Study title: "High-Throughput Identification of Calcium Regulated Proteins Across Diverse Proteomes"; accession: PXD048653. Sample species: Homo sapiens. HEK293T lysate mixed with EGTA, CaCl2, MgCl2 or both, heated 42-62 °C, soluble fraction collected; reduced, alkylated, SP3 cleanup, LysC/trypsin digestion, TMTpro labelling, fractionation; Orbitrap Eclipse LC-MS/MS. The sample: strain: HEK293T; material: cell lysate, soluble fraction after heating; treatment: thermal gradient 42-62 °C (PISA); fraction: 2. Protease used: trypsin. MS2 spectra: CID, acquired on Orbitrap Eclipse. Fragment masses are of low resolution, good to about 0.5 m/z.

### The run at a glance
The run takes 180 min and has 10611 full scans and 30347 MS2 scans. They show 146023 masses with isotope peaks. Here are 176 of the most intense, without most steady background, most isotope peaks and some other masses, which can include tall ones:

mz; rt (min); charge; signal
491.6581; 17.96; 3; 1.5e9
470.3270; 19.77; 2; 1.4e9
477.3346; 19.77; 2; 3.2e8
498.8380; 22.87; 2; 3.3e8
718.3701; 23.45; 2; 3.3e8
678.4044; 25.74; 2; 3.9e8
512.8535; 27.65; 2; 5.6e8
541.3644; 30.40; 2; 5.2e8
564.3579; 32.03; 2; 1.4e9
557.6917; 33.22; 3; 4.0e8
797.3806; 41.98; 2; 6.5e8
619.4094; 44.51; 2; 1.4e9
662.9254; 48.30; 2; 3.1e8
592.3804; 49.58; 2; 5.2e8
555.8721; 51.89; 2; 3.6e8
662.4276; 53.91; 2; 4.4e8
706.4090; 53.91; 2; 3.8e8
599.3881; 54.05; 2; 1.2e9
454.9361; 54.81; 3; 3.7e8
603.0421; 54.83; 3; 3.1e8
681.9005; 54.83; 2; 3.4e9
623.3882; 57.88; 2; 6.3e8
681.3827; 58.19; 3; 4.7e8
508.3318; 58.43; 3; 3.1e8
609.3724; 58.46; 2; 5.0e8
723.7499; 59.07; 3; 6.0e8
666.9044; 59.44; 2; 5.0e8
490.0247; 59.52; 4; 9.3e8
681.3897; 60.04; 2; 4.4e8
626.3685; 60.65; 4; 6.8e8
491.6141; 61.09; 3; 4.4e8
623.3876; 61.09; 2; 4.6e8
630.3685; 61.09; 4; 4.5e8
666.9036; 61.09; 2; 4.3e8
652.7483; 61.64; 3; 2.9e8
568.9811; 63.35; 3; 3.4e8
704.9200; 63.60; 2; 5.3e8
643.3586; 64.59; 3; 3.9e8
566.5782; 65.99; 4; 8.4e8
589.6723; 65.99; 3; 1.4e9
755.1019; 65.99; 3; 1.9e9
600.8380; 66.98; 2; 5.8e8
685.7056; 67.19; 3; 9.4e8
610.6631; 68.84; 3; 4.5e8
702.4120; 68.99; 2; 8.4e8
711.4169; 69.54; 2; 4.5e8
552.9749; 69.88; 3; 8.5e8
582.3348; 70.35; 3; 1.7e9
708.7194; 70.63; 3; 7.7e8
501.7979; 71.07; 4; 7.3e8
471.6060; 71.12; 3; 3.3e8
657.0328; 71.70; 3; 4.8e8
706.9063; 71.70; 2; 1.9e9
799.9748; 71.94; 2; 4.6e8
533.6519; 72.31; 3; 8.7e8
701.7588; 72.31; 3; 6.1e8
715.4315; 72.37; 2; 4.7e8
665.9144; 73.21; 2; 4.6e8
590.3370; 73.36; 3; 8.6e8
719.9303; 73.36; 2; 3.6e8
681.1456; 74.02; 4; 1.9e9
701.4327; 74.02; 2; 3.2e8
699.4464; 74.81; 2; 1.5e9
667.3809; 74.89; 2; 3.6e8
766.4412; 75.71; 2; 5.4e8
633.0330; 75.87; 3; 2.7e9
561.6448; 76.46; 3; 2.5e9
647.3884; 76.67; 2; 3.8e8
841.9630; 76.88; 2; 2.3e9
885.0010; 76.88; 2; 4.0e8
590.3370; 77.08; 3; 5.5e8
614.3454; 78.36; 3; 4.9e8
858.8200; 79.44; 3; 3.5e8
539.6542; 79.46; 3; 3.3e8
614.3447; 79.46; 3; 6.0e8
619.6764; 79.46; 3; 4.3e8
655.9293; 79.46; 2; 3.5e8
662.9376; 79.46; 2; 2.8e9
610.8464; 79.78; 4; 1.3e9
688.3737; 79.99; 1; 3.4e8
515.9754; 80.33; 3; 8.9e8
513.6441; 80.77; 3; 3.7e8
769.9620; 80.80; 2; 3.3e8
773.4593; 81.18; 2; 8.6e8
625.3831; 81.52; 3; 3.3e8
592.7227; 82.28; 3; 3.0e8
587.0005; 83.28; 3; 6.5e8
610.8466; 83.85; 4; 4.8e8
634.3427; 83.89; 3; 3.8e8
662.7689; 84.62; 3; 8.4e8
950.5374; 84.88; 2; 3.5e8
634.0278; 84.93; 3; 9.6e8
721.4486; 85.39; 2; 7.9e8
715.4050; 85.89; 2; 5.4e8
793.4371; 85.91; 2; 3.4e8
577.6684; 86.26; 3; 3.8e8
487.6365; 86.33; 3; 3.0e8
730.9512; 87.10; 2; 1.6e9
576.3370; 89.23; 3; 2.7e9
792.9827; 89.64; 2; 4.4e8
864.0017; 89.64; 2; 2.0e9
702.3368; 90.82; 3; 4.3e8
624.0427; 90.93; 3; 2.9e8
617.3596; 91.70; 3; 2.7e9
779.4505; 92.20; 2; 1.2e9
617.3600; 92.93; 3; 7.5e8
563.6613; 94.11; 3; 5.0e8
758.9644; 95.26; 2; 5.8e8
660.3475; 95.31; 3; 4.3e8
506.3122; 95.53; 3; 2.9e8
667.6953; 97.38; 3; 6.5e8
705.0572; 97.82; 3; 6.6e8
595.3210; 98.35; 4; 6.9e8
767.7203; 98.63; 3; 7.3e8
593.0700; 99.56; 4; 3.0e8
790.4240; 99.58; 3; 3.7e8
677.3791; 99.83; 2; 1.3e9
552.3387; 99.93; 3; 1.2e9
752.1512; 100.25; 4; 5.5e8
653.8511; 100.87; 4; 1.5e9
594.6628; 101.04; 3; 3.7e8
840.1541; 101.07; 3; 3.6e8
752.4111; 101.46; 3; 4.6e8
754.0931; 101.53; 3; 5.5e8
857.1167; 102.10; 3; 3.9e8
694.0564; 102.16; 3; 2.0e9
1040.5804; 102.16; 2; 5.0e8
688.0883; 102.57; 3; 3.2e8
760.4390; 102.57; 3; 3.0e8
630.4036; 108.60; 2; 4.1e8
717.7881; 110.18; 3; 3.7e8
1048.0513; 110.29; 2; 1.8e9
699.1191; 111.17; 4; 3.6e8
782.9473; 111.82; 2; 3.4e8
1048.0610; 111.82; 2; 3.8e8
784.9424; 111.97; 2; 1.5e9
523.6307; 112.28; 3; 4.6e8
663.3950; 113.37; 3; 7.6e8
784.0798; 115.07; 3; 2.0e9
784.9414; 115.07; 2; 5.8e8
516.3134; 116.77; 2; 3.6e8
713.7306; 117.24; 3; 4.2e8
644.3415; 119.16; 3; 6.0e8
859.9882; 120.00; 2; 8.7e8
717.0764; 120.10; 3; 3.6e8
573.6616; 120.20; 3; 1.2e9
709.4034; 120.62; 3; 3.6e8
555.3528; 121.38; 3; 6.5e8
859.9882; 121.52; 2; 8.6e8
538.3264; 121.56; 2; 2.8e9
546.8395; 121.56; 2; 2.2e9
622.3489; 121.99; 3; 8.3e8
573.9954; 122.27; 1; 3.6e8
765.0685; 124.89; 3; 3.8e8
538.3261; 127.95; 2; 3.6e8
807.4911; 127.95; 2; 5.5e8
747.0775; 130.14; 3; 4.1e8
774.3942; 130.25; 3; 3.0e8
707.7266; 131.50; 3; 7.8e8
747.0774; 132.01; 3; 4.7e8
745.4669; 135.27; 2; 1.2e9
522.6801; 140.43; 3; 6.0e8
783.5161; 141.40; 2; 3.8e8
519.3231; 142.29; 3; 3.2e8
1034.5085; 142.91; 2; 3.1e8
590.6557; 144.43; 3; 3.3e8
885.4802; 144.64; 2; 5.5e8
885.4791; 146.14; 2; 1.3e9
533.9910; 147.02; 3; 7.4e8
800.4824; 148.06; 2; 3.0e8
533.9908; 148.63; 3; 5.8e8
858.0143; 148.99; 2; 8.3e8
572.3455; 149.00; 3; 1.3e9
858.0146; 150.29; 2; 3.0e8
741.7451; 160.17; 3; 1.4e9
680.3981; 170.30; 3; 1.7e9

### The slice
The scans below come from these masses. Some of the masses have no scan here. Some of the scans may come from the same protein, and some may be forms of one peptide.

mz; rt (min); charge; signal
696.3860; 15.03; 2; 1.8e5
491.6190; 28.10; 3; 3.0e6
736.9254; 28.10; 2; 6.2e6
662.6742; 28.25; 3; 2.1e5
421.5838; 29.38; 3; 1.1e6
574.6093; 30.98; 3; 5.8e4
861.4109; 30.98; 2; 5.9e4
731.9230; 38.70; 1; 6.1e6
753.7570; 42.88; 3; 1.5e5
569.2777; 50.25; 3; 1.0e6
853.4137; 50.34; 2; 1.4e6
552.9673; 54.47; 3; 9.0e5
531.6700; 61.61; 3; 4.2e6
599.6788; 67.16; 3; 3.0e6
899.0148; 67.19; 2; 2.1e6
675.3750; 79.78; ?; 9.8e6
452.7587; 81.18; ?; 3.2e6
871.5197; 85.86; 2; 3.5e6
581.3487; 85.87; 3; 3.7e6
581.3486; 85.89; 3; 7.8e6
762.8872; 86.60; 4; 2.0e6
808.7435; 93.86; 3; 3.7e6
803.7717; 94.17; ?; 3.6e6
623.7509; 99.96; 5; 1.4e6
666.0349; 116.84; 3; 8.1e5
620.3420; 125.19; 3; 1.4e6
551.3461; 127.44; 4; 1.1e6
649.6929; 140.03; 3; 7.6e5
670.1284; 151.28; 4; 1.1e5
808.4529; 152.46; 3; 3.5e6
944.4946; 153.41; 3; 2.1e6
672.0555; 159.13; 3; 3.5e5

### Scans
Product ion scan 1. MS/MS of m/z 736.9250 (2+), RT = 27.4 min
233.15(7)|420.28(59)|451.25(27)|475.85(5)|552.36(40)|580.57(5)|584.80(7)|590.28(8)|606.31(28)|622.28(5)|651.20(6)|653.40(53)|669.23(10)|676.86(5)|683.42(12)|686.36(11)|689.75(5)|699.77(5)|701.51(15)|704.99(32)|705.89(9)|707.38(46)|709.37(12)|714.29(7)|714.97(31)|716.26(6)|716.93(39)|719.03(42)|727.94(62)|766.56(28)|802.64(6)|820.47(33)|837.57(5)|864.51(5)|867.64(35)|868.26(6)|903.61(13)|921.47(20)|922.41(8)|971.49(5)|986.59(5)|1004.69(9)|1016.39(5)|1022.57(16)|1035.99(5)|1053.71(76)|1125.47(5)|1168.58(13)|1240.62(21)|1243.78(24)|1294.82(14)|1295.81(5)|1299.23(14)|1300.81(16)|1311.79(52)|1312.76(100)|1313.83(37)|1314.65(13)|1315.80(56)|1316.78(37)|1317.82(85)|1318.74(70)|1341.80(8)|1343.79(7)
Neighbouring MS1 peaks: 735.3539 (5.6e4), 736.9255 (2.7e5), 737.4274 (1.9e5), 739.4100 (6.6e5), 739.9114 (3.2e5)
Assigned peaks: 451.25 y(1) +K[+304.2071]; 552.36 y(2) +T; 653.40 y(3) +T; 766.56 y(4) +L; 867.64 y(5) +T; 1053.71 y(7) +GE; 420.28 b(1) +[+304.2071]-D; 606.31 b(3) +GE; 707.38 b(4) +T; 820.47 b(5) +L; 921.47 b(6) +T; 1022.57 b(7) +T; 903.61 b(6)-18; 1004.69 b(7)-18; 727.94 parent-18^2; 922.41 b(6) 13C
Suggested sequence: [+304.2071]-DGETLTTK[+304.2071]
Estimated confidence: 99%
From: Adrenodoxin, mitochondrial (FDX1, P10109)

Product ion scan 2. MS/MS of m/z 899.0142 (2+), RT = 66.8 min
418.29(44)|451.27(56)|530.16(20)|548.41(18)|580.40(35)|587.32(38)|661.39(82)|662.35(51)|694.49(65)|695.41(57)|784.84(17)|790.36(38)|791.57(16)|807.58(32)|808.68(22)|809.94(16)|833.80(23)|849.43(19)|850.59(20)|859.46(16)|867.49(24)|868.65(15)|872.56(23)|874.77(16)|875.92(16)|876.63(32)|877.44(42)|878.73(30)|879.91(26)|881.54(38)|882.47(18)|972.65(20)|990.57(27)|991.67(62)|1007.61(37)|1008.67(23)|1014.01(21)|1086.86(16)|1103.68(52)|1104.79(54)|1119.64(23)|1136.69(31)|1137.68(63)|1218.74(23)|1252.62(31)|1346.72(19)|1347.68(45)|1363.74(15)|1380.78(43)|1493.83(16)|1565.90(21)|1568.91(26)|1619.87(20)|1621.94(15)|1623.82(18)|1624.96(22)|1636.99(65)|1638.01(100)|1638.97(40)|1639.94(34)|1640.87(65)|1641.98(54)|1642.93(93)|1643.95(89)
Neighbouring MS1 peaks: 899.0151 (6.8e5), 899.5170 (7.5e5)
Assigned peaks: 451.27 y(1) +K[+304.2071]; 580.40 y(2) +E; 694.49 y(3) +N; 807.58 y(4) +I; 1007.61 y(6) +SL; 1136.69 y(7) +E; 418.29 b(1) +[+304.2071]-I; 661.39 b(3) +QD; 790.36 b(4) +E; 877.44 b(5) +S; 990.57 b(6) +L; 1103.68 b(7) +I; 1346.72 b(9) +NE; 1119.64 y(7)-17; 859.46 b(5)-18; 849.43 a(5); 1008.67 y(6) 13C
Suggested sequence: [+304.2071]-IQDESLINEK[+304.2071]
Estimated confidence: 99%
From: Serine/threonine-protein phosphatase 6 regulatory ankyrin repeat subunit B (ANKRD44, Q8N8A2)

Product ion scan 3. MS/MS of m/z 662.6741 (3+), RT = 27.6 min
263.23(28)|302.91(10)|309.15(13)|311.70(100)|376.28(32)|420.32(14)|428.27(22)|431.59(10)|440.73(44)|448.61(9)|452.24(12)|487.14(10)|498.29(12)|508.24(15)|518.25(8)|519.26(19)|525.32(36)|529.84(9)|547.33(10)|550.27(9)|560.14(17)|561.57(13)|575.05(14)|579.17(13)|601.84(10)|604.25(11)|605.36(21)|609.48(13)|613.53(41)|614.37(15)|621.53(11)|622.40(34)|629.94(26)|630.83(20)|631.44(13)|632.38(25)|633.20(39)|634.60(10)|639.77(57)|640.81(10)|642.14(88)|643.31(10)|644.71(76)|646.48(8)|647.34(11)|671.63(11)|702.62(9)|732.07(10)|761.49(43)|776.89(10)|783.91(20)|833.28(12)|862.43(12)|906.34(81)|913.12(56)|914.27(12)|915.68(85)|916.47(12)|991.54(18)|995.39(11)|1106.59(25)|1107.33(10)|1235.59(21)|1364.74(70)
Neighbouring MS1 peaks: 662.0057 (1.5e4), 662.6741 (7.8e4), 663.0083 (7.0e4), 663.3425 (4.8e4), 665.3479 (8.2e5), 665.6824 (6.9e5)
Assigned peaks: 428.27 y(3) +PRR; 525.32 y(4) +P; 263.23 y(4)^2; 622.40 y(5) +P; 311.70 y(5)^2; 376.28 y(6)^2 +E; 440.73 y(7)^2 +E; 995.39 y(8) +D; 498.29 y(8)^2; 613.53 y(10)^2 +TE; 452.24 y(11)^3 +E; 783.91 y(13)^2 +VL; 420.32 b(1) +[+304.2071]-D; 519.26 b(2) +V; 632.38 b(3) +L; 761.49 b(4) +E; 991.54 b(6) +TE; 1106.59 b(7) +D; 1235.59 b(8) +E; 1364.74 b(9) +E; 906.34 b(13)^2; 605.36 y(5)-17; 609.48 b(8)-18^2; 862.43 b(5) or y(7)-18
Suggested sequence: [+304.2071]-DVLETEDEEPPPRR
Estimated confidence: 99%
From: Cip1-interacting zinc finger protein (CIZ1, Q9ULV3)

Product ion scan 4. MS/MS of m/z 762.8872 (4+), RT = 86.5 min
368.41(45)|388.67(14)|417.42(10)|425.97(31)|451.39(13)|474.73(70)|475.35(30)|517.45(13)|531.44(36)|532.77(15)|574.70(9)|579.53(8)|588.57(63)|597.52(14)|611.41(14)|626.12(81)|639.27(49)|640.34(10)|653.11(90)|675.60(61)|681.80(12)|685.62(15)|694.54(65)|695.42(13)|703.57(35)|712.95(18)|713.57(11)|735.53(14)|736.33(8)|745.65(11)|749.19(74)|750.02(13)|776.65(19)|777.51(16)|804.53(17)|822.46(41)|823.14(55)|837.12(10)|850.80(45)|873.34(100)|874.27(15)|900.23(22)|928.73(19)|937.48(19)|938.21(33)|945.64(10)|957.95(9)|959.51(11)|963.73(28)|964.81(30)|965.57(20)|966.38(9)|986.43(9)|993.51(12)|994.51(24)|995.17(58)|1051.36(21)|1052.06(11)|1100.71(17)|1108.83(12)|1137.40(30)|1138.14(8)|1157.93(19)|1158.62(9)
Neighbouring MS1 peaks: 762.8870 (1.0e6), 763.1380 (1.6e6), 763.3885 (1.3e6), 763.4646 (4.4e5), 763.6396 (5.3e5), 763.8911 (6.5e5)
Assigned peaks: 451.39 y(1) +K[+304.2071]; 735.53 y(4) +GAR; 368.41 y(4)^2; 425.97 y(5)^2 +D; 597.52 y(8)^2 +EVD; 675.60 y(10)^2 +VG; 749.19 y(11)^2 +F; 822.46 y(12)^2 +F; 873.34 y(13)^2 +T; 937.48 y(14)^2 +E; 994.51 y(15)^2 +N; 1051.36 y(16)^2 +L; 1108.83 y(17)^2 +D; 1137.40 y(18)^2 +G; 639.27 b(3) +[+304.2071]-NGY; 388.67 b(4)^2 +H; 417.42 b(5)^2 +G; 474.73 b(6)^2 +D; 531.44 b(7)^2 +L; 588.57 b(8)^2 +N; 653.11 b(9)^2 +E; 703.57 b(10)^2 +T; 900.23 b(13)^2 +FFV; 1157.93 b(18)^2; 1158.62 b(8)-17; 611.41 a(3); 850.80 b(12)^2 or y(5); 928.73 b(14)^2 or y(14)-18^2; 640.34 b(3) 13C; 736.33 y(4) 13C
Suggested sequence: [+304.2071]-NGYHGDLNETFFVGEVDDGARK[+304.2071]
Estimated confidence: 99%
From: Methionine aminopeptidase 1 (METAP1, P53582)

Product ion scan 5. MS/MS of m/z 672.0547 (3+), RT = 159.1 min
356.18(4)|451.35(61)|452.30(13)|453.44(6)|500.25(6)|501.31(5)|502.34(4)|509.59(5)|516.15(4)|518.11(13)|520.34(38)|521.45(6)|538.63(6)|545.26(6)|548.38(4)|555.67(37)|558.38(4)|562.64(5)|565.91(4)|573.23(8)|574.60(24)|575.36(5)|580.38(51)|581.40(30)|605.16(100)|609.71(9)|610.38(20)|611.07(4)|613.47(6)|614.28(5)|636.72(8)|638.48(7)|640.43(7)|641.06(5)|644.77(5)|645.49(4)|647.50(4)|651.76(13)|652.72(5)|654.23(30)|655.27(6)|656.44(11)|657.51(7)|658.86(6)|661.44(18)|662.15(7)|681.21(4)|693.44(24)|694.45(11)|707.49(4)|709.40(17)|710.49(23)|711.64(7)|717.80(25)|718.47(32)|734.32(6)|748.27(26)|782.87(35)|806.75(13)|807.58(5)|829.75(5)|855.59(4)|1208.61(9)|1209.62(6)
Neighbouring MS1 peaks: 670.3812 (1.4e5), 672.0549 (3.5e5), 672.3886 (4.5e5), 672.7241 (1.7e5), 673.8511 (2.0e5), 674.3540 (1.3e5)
Assigned peaks: 451.35 y(1) +K[+304.2071]; 580.38 y(2) +E; 693.44 y(3) +L; 709.40 b(4); 555.67 b(8)^2; 661.44 b(10)^2 +VL; 717.80 b(11)^2 +L; 782.87 b(12)^2 +E; 605.16 y(8)^2 or b(9)^2; 1208.61 b(9) or y(8); 452.30 y(1) 13C; 694.45 y(3) 13C
Suggested sequence: [+304.2071]-SFGLPGDMVLLEK[+304.2071]
Estimated confidence: 99%
From: Laminin subunit alpha-3 (LAMA3, Q16787)

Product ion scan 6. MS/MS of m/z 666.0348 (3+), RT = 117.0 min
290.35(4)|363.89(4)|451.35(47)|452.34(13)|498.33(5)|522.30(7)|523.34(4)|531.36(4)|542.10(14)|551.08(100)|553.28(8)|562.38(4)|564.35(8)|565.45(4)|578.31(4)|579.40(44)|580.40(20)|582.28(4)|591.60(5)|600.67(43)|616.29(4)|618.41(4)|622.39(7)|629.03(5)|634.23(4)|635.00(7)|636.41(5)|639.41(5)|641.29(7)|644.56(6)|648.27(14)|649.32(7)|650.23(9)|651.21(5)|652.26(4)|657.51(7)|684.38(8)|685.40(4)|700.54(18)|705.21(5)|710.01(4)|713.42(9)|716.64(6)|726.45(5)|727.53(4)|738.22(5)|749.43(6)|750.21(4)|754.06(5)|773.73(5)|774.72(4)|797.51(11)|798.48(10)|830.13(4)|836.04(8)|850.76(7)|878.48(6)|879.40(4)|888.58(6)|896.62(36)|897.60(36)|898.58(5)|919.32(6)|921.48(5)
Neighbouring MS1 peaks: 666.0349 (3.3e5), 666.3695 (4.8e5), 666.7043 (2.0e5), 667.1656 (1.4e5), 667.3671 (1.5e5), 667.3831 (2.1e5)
Assigned peaks: 451.35 y(1) +K[+304.2071]; 579.40 y(2) +Q; 726.45 y(3) +F; 551.08 y(7)^2; 600.67 y(8)^2 +V; 713.42 y(10)^2 +LL; 684.38 b(6); 797.51 b(7) +L; 896.62 b(8) +V; 562.38 y(2)-17; 542.10 y(7)-18^2; 553.28 b(5)-18; 700.54 b(13)-18^2; 452.34 y(1) 13C; 580.40 y(2) 13C; 685.40 b(6) 13C
Suggested sequence: ELEQALLVSADTFQK[+304.2071]
Estimated confidence: 99%
From: A-kinase anchor protein 9 (AKAP9, Q99996)

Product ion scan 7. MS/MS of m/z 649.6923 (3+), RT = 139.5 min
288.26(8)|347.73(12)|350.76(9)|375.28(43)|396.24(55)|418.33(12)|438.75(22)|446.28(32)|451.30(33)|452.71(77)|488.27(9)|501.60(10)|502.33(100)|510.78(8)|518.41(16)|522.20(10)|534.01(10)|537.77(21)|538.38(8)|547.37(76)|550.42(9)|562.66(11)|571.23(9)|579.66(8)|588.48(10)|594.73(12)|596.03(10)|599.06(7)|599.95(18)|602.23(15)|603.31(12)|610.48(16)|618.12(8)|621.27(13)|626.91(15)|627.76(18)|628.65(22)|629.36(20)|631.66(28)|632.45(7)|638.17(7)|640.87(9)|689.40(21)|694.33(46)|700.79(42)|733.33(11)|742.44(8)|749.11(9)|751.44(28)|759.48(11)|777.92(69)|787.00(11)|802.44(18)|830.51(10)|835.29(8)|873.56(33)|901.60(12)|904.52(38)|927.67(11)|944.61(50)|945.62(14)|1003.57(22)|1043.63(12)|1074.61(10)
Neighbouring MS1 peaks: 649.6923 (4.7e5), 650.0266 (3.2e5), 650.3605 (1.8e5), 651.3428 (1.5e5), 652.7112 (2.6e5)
Assigned peaks: 288.26 y(2) +LR; 375.28 y(3) +S; 446.28 y(4) +A; 547.37 y(5) +T; 759.48 y(7) +LV; 873.56 y(8) +N; 944.61 y(9) +A; 1043.63 y(10) +V; 627.76 y(12)^2 +PL; 694.33 b(3) +[+304.2071]-DNC[+57.0215]; 396.24 b(4)^2 +P; 904.52 b(5) +L; 1003.57 b(6) +V; 502.33 b(6)^2; 1074.61 b(7) +A; 537.77 b(7)^2; 700.79 b(10)^2 +NLV; 751.44 b(11)^2 +T; 787.00 b(12)^2 +A; 830.51 b(13)^2 +S; 629.36 y(6)-17; 777.92 b(12)-18^2; 945.62 y(9) 13C
Suggested sequence: [+304.2071]-DNC[+57.0215]PLVANLVTASLR
Estimated confidence: 99%
From: DNA polymerase delta catalytic subunit (POLD1, P28340)

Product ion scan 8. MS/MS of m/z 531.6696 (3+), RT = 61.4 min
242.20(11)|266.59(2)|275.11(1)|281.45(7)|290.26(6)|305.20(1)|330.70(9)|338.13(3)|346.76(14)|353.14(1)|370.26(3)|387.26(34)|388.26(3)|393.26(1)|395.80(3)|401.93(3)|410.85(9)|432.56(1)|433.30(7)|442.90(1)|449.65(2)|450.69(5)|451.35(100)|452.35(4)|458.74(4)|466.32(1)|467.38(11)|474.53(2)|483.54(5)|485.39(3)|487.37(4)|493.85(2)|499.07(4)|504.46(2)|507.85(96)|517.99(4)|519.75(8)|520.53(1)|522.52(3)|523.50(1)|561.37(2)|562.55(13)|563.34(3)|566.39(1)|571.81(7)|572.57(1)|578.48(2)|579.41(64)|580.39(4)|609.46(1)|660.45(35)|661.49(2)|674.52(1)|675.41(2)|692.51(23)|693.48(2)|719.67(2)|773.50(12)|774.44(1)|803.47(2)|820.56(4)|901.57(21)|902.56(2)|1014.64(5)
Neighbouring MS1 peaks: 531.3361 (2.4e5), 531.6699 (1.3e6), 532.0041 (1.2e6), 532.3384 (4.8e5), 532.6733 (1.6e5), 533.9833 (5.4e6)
Assigned peaks: 451.35 y(1) +K[+304.2071]; 579.41 y(2) +Q; 290.26 y(2)^2; 692.51 y(3) +L; 346.76 y(3)^2; 820.56 y(4) +Q; 410.85 y(4)^2; 467.38 y(5)^2 +L; 660.45 b(3) +[+304.2071]-QVQ; 330.70 b(3)^2; 773.50 b(4) +L; 387.26 b(4)^2; 901.57 b(5) +Q; 1014.64 b(6) +L; 507.85 b(6)^2; 561.37 y(2)-18; 452.35 y(1) 13C; 580.39 y(2) 13C; 661.49 b(3) 13C; 693.48 y(3) 13C; 774.44 b(4) 13C; 902.56 b(5) 13C
Suggested sequence: [+304.2071]-QVQLQLQK[+304.2071]
Estimated confidence: 99%
From: Cip1-interacting zinc finger protein (CIZ1, Q9ULV3)

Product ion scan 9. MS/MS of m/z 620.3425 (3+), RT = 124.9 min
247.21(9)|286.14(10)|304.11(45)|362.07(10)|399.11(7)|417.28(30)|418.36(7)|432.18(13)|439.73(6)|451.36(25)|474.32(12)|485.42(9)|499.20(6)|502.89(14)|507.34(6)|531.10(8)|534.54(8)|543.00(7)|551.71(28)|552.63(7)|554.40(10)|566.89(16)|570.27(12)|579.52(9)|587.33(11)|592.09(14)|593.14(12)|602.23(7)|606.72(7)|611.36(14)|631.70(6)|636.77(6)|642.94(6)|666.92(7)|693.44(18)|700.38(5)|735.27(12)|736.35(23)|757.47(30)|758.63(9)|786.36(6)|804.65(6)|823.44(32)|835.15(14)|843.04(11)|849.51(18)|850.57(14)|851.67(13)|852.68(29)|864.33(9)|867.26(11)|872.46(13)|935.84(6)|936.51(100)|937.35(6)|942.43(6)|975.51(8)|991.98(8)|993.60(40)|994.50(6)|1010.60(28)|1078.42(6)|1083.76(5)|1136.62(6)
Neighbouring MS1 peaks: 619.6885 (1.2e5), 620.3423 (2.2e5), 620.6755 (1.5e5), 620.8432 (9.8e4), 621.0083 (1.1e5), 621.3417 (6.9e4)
Assigned peaks: 474.32 y(3) +WLR; 757.47 y(6) +AVL; 872.46 y(7) +D; 1136.62 y(9) +TY; 551.71 b(6)^2; 636.77 b(8)^2 +AV; 693.44 b(9)^2 +L; 786.36 b(10)^2 +W; 843.04 b(11)^2 +L; 570.27 y(4)-17; 587.33 y(4) or b(7)^2; 758.63 y(6) 13C
Suggested sequence: [+304.2071]-FRDTYDAVLWLR
Estimated confidence: 98%
From: Structural maintenance of chromosomes protein 5 (SMC5, Q8IY18)

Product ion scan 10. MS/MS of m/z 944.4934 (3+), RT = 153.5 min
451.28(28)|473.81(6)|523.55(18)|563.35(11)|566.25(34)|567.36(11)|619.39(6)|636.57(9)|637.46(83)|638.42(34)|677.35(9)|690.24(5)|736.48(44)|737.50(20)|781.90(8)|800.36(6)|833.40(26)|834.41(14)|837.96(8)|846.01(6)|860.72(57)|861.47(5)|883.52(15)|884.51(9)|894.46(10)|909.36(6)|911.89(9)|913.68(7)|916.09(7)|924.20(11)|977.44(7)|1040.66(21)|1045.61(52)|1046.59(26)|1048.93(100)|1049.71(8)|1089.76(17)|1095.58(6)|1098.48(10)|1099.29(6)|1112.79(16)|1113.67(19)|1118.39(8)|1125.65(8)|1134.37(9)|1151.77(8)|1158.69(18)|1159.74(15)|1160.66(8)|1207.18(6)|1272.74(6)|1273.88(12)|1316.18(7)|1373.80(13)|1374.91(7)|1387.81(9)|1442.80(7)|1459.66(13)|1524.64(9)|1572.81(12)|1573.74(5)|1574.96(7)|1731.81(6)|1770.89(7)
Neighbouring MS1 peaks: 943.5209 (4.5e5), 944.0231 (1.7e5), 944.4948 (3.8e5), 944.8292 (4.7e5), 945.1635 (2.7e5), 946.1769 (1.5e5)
Assigned peaks: 451.28 y(1) +K[+304.2071]; 566.25 y(2) +D; 637.46 y(3) +A; 736.48 y(4) +V; 883.52 y(5) +F; 1112.79 y(7) +DN; 1373.80 y(9) +NF; 563.35 b(2) +[+304.2071]-EE; 677.35 b(3) +N; 833.40 b(5) +GV; 473.81 b(6)^2 +L; 1045.61 b(7) +V; 523.55 b(7)^2; 1158.69 b(8) +L; 1272.74 b(9) +N; 1387.81 b(10) +D; 1572.81 b(12) +AN; 860.72 b(13)^2 +F; 1048.93 b(16)^2 +DNF; 1098.48 b(17)^2 +V; 619.39 y(3)-18; 1095.58 y(7)-17; 1040.66 y(16)-18^2; 567.36 y(2) 13C; 638.42 y(3) 13C; 737.50 y(4) 13C; 834.41 b(5) 13C; 884.51 y(5) 13C; 1046.59 b(7) 13C; 1159.74 b(8) 13C; 1374.91 y(9) 13C; 1573.74 b(12) 13C
Suggested sequence: [+304.2071]-EENGVLVLNDANFDNFVADK[+304.2071]
Estimated confidence: 99%
From: Protein disulfide-isomerase A4 (PDIA4, P13667)

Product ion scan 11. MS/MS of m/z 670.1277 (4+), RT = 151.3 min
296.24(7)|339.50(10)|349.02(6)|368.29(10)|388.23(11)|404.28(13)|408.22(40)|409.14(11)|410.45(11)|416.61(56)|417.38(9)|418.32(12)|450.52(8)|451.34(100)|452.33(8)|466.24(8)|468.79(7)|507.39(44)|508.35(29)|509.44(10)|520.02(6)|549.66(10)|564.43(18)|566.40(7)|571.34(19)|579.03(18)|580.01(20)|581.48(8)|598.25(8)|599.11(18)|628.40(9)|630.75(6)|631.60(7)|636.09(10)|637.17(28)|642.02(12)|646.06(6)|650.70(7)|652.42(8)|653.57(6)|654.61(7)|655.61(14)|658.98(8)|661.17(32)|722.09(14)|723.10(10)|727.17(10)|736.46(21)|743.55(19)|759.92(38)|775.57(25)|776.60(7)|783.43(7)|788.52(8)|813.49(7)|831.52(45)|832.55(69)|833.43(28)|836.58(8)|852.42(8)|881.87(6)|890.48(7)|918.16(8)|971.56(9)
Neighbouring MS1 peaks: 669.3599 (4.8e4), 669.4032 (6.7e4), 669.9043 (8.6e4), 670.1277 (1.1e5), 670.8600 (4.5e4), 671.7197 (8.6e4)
Assigned peaks: 451.34 y(1) +K[+304.2071]; 564.43 y(2) +I; 736.46 y(4) +GD; 404.28 y(5)^2 +A; 759.92 y(12)^2; 418.32 b(1) +[+304.2071]-I; 628.40 b(3) +PI; 775.57 b(4) +F; 658.98 y(10)-18^2; 971.56 b(6) or b(16)^2; 452.33 y(1) 13C; 776.60 b(4) 13C
Suggested sequence: [+304.2071]-IPIFPVSTPSSEDPVAGDIK[+304.2071]
Estimated confidence: 90%
From: Laminin subunit alpha-3 (LAMA3, Q16787)

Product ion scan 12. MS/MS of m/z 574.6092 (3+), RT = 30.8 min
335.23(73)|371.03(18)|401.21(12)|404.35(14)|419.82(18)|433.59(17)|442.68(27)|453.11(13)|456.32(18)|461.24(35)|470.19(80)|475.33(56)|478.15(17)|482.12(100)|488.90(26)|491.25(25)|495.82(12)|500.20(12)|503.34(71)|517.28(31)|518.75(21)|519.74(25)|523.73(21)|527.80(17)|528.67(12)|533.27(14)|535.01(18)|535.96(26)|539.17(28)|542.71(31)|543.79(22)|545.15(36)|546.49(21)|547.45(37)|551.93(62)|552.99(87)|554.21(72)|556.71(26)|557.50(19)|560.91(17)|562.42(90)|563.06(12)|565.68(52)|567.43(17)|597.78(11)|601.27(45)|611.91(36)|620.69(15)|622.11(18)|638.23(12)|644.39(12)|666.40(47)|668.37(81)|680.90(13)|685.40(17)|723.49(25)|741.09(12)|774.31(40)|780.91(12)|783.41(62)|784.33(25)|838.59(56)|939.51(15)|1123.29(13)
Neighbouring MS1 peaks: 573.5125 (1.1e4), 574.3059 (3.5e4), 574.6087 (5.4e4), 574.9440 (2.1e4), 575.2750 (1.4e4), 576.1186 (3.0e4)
Assigned peaks: 335.23 y(2) +C[+57.0215]R; 482.12 y(3) +M[+15.9949]; 668.37 y(5) +SV; 783.41 y(6) +D; 442.68 y(7)^2 +T; 500.20 y(8)^2 +D; 404.35 b(1) +[+304.2071]-V; 503.34 b(2) +V; 666.40 b(3) +Y; 723.49 b(4) +G; 838.59 b(5) +D; 939.51 b(6) +T; 470.19 b(6)^2; 527.80 b(7)^2 +D; 774.31 b(11)^2; 562.42 b(8)-18^2; 611.91 b(9)-18^2; 475.33 a(2); 784.33 y(6) 13C
Suggested sequence: [+304.2071]-VVYGDTDSVM[+15.9949]C[+57.0215]R
Estimated confidence: 99%
From: DNA polymerase delta catalytic subunit (POLD1, P28340)

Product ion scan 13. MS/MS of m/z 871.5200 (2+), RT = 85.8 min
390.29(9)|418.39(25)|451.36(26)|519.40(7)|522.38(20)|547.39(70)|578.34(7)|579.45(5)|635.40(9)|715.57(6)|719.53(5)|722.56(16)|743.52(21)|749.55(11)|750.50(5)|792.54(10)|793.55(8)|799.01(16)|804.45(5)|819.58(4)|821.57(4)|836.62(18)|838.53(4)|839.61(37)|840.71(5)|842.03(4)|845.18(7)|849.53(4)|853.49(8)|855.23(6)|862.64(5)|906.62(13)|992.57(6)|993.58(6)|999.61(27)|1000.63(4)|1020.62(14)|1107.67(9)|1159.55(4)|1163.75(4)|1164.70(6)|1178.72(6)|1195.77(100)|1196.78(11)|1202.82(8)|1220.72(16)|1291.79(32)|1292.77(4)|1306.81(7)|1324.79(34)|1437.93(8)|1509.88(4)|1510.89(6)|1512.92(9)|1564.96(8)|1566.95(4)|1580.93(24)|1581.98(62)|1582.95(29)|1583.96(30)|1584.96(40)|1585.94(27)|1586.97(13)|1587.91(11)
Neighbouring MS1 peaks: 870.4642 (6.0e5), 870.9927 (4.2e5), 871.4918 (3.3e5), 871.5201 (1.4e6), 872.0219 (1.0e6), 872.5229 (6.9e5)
Assigned peaks: 451.36 y(1) +K[+304.2071]; 522.38 y(2) +A; 635.40 y(3) +L; 722.56 y(4) +S; 836.62 y(5) +N; 999.61 y(6) +Y; 1195.77 y(8) +PV; 1324.79 y(9) +E; 418.39 b(1) +[+304.2071]-L; 547.39 b(2) +E; 743.52 b(4) +PV; 906.62 b(5) +Y; 1020.62 b(6) +N; 1107.67 b(7) +S; 1220.72 b(8) +L; 1291.79 b(9) +A; 819.58 y(5)-17; 1178.72 y(8)-17; 1306.81 y(9)-18; 1202.82 b(8)-18; 390.29 a(1); 519.40 a(2); 715.57 a(4); 992.57 a(6); 862.64 parent-18^2; 1000.63 y(6) 13C; 1196.78 y(8) 13C; 1292.77 b(9) 13C
Suggested sequence: [+304.2071]-LEPVYNSLAK[+304.2071]
Estimated confidence: 99%
From: Protein disulfide-isomerase A4 (PDIA4, P13667)

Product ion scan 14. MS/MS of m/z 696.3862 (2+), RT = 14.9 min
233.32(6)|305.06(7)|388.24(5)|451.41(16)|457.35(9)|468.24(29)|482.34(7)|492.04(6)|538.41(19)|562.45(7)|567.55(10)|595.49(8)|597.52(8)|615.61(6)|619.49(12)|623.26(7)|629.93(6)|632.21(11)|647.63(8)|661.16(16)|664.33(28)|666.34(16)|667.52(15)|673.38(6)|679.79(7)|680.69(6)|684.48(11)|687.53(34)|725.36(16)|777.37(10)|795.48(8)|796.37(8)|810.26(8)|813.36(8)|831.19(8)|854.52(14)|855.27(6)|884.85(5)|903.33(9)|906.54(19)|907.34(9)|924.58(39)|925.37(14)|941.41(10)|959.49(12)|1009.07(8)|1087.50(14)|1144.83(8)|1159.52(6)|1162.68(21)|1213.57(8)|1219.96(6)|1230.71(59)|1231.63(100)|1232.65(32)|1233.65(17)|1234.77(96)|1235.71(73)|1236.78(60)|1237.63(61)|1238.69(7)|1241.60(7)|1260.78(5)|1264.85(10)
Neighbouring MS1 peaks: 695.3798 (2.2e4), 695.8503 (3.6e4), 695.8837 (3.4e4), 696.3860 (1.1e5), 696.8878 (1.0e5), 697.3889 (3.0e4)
Assigned peaks: 451.41 y(1) +K[+304.2071]; 538.41 y(2) +S; 667.52 y(3) +E; 796.37 y(4) +E; 725.36 b(4); 854.52 b(5) +E; 941.41 b(6) +S; 687.53 parent-18^2
Suggested sequence: [+304.2071]-SFGEESK[+304.2071]
Estimated confidence: 50%
Lower-ranked matches: something unlisted (confidence 50%)
From: A-kinase anchor protein 9 (AKAP9, Q99996), if the peptide is right

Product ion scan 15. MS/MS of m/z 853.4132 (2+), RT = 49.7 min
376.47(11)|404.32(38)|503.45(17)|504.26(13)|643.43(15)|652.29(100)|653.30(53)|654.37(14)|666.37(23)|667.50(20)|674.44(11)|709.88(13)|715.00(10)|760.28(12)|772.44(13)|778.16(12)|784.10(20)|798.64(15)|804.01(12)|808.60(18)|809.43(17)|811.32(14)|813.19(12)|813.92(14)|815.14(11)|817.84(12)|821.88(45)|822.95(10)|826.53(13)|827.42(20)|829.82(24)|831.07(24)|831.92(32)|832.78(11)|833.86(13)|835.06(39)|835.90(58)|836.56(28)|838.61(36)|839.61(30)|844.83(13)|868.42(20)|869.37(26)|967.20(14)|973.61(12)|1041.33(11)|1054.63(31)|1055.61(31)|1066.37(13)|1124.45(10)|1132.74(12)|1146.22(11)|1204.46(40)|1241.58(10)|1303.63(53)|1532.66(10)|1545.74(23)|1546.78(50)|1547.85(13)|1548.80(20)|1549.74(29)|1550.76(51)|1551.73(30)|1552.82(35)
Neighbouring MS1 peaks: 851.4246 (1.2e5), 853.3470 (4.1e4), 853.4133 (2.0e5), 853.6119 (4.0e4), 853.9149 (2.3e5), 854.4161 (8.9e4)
Against scan 12, the neutral mass is about 15.99 Da lighter. Shared peaks include scan 12's b(1), b(2), b(3) and b(5). Moved by the same mass: that scan's y(5) to 652.29.
Assigned peaks: 652.29 y(5); 868.42 y(7) +TD; 404.32 b(1) +[+304.2071]-V; 503.45 b(2) +V; 666.37 b(3) +Y; 838.61 b(5) +GD; 1054.63 b(7) +TD; 376.47 a(1); 653.30 y(5) 13C
Suggested sequence: [+304.2071]-VVYGDTDSVMC[+57.0215]R
Estimated confidence: 90%
From: DNA polymerase delta catalytic subunit (POLD1, P28340)

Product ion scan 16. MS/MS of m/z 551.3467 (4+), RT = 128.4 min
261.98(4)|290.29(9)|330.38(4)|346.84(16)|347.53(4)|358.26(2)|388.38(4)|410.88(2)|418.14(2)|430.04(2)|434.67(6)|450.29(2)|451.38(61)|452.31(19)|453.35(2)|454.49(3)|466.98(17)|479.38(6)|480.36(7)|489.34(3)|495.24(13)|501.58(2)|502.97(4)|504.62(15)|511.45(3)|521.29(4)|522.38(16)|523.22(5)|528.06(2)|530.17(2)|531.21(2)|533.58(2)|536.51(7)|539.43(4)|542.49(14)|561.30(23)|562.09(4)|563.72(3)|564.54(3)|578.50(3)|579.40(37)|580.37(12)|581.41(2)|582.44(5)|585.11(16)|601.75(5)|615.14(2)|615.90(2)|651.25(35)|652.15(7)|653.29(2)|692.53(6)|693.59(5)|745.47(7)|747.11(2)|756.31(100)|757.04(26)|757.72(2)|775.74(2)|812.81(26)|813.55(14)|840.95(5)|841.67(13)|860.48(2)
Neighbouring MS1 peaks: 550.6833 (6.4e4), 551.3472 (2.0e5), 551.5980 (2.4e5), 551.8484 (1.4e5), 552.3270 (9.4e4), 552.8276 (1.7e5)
Assigned peaks: 451.38 y(1) +K[+304.2071]; 522.38 y(2) +A; 579.40 y(3) +G; 290.29 y(3)^2; 692.53 y(4) +L; 346.84 y(4)^2; 489.34 b(2) +[+304.2071]-LA; 651.25 b(9)^2; 756.31 b(11)^2 +PI; 812.81 b(12)^2 +L; 452.31 y(1) 13C; 523.22 y(2) 13C; 580.37 y(3) 13C
Suggested sequence: [+304.2071]-LALTLRPC[+57.0215]APILGAK[+304.2071]
Estimated confidence: 99%
From: DNA polymerase delta catalytic subunit (POLD1, P28340)

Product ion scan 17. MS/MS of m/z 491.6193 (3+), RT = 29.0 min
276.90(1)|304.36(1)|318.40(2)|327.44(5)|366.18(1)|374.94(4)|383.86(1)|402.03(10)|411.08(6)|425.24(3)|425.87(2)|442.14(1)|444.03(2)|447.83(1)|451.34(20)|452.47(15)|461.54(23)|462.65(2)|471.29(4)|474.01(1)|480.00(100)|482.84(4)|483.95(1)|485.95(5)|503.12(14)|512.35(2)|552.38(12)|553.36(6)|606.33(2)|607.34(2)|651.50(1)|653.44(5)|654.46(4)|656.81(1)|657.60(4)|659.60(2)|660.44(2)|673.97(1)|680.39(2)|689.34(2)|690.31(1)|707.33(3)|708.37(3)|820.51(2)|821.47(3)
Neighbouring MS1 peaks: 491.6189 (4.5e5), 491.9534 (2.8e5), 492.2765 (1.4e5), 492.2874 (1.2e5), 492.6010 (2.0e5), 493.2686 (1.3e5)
Same neutral mass as scan 1, in a different charge state, but 2 min later. Shared peaks include that scan's b(3), b(4), y(1), y(2) and y(3).
Assigned peaks: 451.34 y(1) +K[+304.2071]; 552.38 y(2) +T; 653.44 y(3) +T; 606.33 b(3) +[+304.2071]-DGE; 707.33 b(4) +T; 461.54 b(6)^2 +LT; 425.24 y(5)-18^2; 402.03 b(5)-18^2; 503.12 b(7)-18^2
Suggested sequence: [+304.2071]-DGETLTTK[+304.2071]
Estimated confidence: 98%
From: Adrenodoxin, mitochondrial (FDX1, P10109)

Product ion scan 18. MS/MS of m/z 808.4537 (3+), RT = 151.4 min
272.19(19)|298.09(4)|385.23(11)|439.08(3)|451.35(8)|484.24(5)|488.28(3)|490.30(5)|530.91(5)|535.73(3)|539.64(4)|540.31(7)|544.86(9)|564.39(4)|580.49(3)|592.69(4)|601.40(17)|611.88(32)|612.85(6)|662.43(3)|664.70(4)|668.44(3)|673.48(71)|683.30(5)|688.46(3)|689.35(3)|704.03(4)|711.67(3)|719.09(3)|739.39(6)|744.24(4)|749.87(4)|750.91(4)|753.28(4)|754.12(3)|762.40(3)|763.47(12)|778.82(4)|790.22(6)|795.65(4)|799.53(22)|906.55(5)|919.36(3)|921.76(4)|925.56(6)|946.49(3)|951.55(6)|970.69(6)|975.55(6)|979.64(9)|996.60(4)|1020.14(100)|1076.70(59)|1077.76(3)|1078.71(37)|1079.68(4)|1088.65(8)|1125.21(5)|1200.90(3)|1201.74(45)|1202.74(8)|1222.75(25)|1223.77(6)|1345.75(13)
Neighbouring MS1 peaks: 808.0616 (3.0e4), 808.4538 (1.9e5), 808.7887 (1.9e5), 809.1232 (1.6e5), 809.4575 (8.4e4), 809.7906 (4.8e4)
Assigned peaks: 272.19 y(2) +PR; 385.23 y(3) +L; 925.56 y(8); 996.60 y(9) +A; 1222.75 y(11) +PE; 611.88 y(11)^2; 668.44 y(12)^2 +L; 662.43 b(3) +[+304.2071]-QTQ; 763.47 b(4) +T; 975.55 b(6) +PD; 1088.65 b(7) +L; 544.86 b(7)^2; 1201.74 b(8) +L; 601.40 b(8)^2; 906.55 b(14)^2; 970.69 b(15)^2 +Q; 1020.14 b(16)^2 +V; 1076.70 b(17)^2 +L; 1125.21 b(18)^2 +P; 979.64 y(9)-17; 1202.74 b(8) 13C; 1223.77 y(11) 13C
Suggested sequence: [+304.2071]-QTQTPDLLPEALEAQVLPR
Estimated confidence: 99%
From: Cip1-interacting zinc finger protein (CIZ1, Q9ULV3)

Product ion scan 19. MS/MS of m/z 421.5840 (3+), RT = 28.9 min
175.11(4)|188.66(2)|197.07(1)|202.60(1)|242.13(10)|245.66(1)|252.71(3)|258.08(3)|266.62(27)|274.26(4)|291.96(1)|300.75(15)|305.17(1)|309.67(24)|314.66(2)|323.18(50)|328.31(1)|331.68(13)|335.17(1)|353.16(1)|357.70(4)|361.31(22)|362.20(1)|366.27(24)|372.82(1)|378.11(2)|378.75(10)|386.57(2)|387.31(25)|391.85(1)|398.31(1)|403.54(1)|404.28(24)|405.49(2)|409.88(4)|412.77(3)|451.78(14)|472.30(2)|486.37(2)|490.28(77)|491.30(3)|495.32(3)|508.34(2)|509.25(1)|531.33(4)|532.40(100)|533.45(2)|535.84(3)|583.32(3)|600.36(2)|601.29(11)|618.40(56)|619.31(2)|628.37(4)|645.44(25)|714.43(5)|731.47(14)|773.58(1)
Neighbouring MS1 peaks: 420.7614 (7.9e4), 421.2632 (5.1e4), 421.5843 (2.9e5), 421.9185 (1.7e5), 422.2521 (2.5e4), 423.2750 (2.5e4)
Assigned peaks: 175.11 y(1) +R; 274.26 y(2) +V; 361.31 y(3) +S; 490.28 y(4) +E; 618.40 y(5) +Q; 309.67 y(5)^2; 731.47 y(6) +I; 366.27 y(6)^2; 404.28 b(1) +[+304.2071]-V; 532.40 b(2) +Q; 645.44 b(3) +I; 323.18 b(3)^2; 773.58 b(4) +Q; 387.31 b(4)^2; 451.78 b(5)^2 +E; 495.32 b(6)^2 +S; 472.30 y(4)-18; 600.36 y(5)-18; 300.75 y(5)-18^2; 714.43 y(6)-17; 628.37 b(3)-17; 486.37 b(6)-18^2; 535.84 b(7)-18^2; 362.20 y(3) 13C; 491.30 y(4) 13C; 533.45 b(2) 13C; 619.31 y(5) 13C
Suggested sequence: [+304.2071]-VQIQESVR
Estimated confidence: 99%
From: Phosphoribosyl pyrophosphate synthase-associated protein 2 (PRPSAP2, O60256)

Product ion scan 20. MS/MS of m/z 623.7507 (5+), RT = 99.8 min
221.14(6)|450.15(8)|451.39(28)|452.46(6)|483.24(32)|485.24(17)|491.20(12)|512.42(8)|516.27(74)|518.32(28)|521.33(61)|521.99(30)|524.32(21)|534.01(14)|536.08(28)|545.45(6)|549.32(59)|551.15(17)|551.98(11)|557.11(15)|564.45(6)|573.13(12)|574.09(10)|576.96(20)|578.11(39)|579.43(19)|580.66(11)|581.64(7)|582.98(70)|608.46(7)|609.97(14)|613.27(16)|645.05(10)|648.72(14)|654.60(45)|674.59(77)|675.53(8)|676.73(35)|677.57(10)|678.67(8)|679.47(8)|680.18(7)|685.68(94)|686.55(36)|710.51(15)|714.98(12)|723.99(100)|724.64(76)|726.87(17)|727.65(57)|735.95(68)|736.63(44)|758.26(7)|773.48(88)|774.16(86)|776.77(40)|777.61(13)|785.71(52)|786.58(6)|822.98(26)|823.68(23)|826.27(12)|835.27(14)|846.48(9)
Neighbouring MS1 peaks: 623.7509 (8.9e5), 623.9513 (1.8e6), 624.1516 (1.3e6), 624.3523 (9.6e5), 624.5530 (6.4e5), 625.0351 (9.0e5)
Assigned peaks: 451.39 y(1) +K[+304.2071]; 579.43 y(2) +Q; 521.33 y(6)^2; 735.95 y(10)^2; 785.71 y(11)^2 +V; 524.32 y(11)^3; 835.27 y(12)^2 +V; 609.97 b(8)^2; 674.59 b(9)^2 +E; 723.99 b(10)^2 +V; 773.48 b(11)^2 +V; 822.98 b(12)^2 +V; 452.46 y(1) 13C
Suggested sequence: [+304.2071]-RIEESAIDEVVVTNTIPHEVQK[+304.2071]
Estimated confidence: 99%
From: Phosphoribosyl pyrophosphate synthase-associated protein 2 (PRPSAP2, O60256)

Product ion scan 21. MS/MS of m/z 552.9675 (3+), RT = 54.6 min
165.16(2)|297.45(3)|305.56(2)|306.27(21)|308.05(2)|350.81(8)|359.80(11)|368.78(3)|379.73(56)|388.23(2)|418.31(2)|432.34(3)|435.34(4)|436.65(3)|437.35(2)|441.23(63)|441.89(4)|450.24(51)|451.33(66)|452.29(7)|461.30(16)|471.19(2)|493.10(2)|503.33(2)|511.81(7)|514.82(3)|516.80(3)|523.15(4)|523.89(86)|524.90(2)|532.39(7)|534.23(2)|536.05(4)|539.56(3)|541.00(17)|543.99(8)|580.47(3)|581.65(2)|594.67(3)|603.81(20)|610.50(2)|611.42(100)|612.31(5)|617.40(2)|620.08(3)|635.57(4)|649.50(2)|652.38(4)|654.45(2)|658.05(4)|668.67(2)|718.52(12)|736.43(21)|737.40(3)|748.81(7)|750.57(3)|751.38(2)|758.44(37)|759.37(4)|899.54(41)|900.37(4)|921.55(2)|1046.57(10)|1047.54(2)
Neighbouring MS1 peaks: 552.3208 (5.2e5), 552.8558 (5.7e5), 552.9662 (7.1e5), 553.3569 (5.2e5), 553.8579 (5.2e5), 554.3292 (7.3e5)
Assigned peaks: 451.33 y(1) +K[+304.2071]; 611.42 y(2) +C[+57.0215]; 306.27 y(2)^2; 758.44 y(3) +F; 379.73 y(3)^2; 921.55 y(4) +Y; 461.30 y(4)^2; 511.81 y(5)^2 +T; 736.43 b(5); 368.78 b(5)^2; 899.54 b(6) +Y; 450.24 b(6)^2; 1046.57 b(7) +F; 523.89 b(7)^2; 603.81 b(8)^2 +C[+57.0215]; 718.52 b(5)-18; 359.80 b(5)-18^2; 441.23 b(6)-18^2; 514.82 b(7)-18^2; 435.34 a(2); 452.29 y(1) 13C; 612.31 y(2) 13C; 737.40 b(5) 13C; 759.37 y(3) 13C; 900.37 b(6) 13C; 1047.54 b(7) 13C
Suggested sequence: [+304.2071]-SAATTYFC[+57.0215]K[+304.2071]
Estimated confidence: 99%
From: Platelet-activating factor acetylhydrolase 2, cytoplasmic (PAFAH2, Q99487)

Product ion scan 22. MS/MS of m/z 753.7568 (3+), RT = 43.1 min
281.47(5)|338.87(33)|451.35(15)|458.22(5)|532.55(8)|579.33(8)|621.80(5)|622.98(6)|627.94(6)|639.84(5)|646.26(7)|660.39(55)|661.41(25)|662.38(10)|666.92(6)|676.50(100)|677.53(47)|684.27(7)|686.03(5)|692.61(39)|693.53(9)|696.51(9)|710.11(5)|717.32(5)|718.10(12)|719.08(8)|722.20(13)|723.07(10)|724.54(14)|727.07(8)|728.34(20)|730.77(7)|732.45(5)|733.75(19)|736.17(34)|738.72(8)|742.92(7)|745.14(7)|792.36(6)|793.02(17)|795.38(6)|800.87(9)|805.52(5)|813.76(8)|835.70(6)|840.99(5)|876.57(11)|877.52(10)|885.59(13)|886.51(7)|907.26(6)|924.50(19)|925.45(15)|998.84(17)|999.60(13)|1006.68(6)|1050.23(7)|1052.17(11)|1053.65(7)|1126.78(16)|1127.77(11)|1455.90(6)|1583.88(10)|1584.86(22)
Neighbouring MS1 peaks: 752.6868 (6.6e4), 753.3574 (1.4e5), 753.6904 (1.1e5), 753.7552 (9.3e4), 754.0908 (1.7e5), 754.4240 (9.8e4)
Assigned peaks: 451.35 y(1) +K[+304.2071]; 579.33 y(2) +Q; 676.50 y(3) +P; 338.87 y(3)^2; 805.52 y(4) +E; 876.57 y(5) +A; 800.87 y(11)^2; 660.39 b(3) +[+304.2071]-QVQ; 885.59 b(5) +PQ; 1126.78 b(7) +LQ; 627.94 b(8)^2 +Q; 692.61 b(9)^2 +E; 728.34 b(10)^2 +A; 1583.88 b(11) +E; 840.99 b(12)^2 +P; 742.92 y(10)-18^2; 661.41 b(3) 13C; 677.53 y(3) 13C; 886.51 b(5) 13C; 1127.77 b(7) 13C
Suggested sequence: [+304.2071]-QVQPQLQQEAEPQK[+304.2071]
Estimated confidence: 99%
From: Cip1-interacting zinc finger protein (CIZ1, Q9ULV3)

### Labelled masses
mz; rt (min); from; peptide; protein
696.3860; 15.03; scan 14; [+304.2071]-SFGEESK[+304.2071] (uncertain); AKAP9, if the peptide is right
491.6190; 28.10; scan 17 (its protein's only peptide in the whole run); [+304.2071]-DGETLTTK[+304.2071]; FDX1 (rests on one peptide)
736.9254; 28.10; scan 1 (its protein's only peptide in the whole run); [+304.2071]-DGETLTTK[+304.2071]; FDX1 (rests on one peptide)
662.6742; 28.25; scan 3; [+304.2071]-DVLETEDEEPPPRR; CIZ1
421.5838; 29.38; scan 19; [+304.2071]-VQIQESVR; PRPSAP2
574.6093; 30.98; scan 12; [+304.2071]-VVYGDTDSVM[+15.9949]C[+57.0215]R; POLD1
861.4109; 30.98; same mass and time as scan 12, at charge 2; [+304.2071]-VVYGDTDSVM[+15.9949]C[+57.0215]R; POLD1
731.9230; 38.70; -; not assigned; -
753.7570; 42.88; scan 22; [+304.2071]-QVQPQLQQEAEPQK[+304.2071]; CIZ1
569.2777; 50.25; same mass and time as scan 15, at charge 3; [+304.2071]-VVYGDTDSVMC[+57.0215]R; POLD1
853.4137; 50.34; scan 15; [+304.2071]-VVYGDTDSVMC[+57.0215]R; POLD1
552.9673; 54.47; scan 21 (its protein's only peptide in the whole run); [+304.2071]-SAATTYFC[+57.0215]K[+304.2071]; PAFAH2 (rests on one peptide)
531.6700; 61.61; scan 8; [+304.2071]-QVQLQLQK[+304.2071]; CIZ1
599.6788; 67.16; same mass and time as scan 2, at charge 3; [+304.2071]-IQDESLINEK[+304.2071]; ANKRD44
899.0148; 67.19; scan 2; [+304.2071]-IQDESLINEK[+304.2071]; ANKRD44
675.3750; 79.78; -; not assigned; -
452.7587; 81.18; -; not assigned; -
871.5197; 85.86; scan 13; [+304.2071]-LEPVYNSLAK[+304.2071]; PDIA4
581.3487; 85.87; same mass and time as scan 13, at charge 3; [+304.2071]-LEPVYNSLAK[+304.2071]; PDIA4
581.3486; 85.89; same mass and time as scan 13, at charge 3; [+304.2071]-LEPVYNSLAK[+304.2071]; PDIA4
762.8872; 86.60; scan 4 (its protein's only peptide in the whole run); [+304.2071]-NGYHGDLNETFFVGEVDDGARK[+304.2071]; METAP1 (rests on one peptide)
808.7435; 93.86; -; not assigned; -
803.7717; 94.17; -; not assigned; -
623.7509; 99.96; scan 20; [+304.2071]-RIEESAIDEVVVTNTIPHEVQK[+304.2071]; PRPSAP2
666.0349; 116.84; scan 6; ELEQALLVSADTFQK[+304.2071]; AKAP9
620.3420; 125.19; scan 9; [+304.2071]-FRDTYDAVLWLR; SMC5
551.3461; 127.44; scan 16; [+304.2071]-LALTLRPC[+57.0215]APILGAK[+304.2071]; POLD1
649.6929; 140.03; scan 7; [+304.2071]-DNC[+57.0215]PLVANLVTASLR; POLD1
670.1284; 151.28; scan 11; [+304.2071]-IPIFPVSTPSSEDPVAGDIK[+304.2071]; LAMA3
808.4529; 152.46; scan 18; [+304.2071]-QTQTPDLLPEALEAQVLPR; CIZ1
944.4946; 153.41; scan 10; [+304.2071]-EENGVLVLNDANFDNFVADK[+304.2071]; PDIA4
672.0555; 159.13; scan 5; [+304.2071]-SFGLPGDMVLLEK[+304.2071]; LAMA3

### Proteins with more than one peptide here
- Scans 3, 8, 18 and 22: 4 peptides of Cip1-interacting zinc finger protein (CIZ1, Q9ULV3). These scans cover residues 292-310, 360-373, 418-425 and 641-654 of its 898 residues.
- Scans 5 and 11: 2 peptides of Laminin subunit alpha-3 (LAMA3, Q16787). These scans cover residues 470-489 and 1542-1554 of its 3333 residues.
- Scans 7, 12, 15 and 16: 3 peptides of DNA polymerase delta catalytic subunit (POLD1, P28340). These scans cover residues 353-367, 751-762 and 835-849 of its 1107 residues.
- Scans 10 and 13: 2 peptides of Protein disulfide-isomerase A4 (PDIA4, P13667). These scans cover residues 60-79 and 561-570 of its 645 residues.
- Scans 19 and 20: 2 peptides of Phosphoribosyl pyrophosphate synthase-associated protein 2 (PRPSAP2, O60256). These scans cover residues 61-68 and 309-330 of its 369 residues.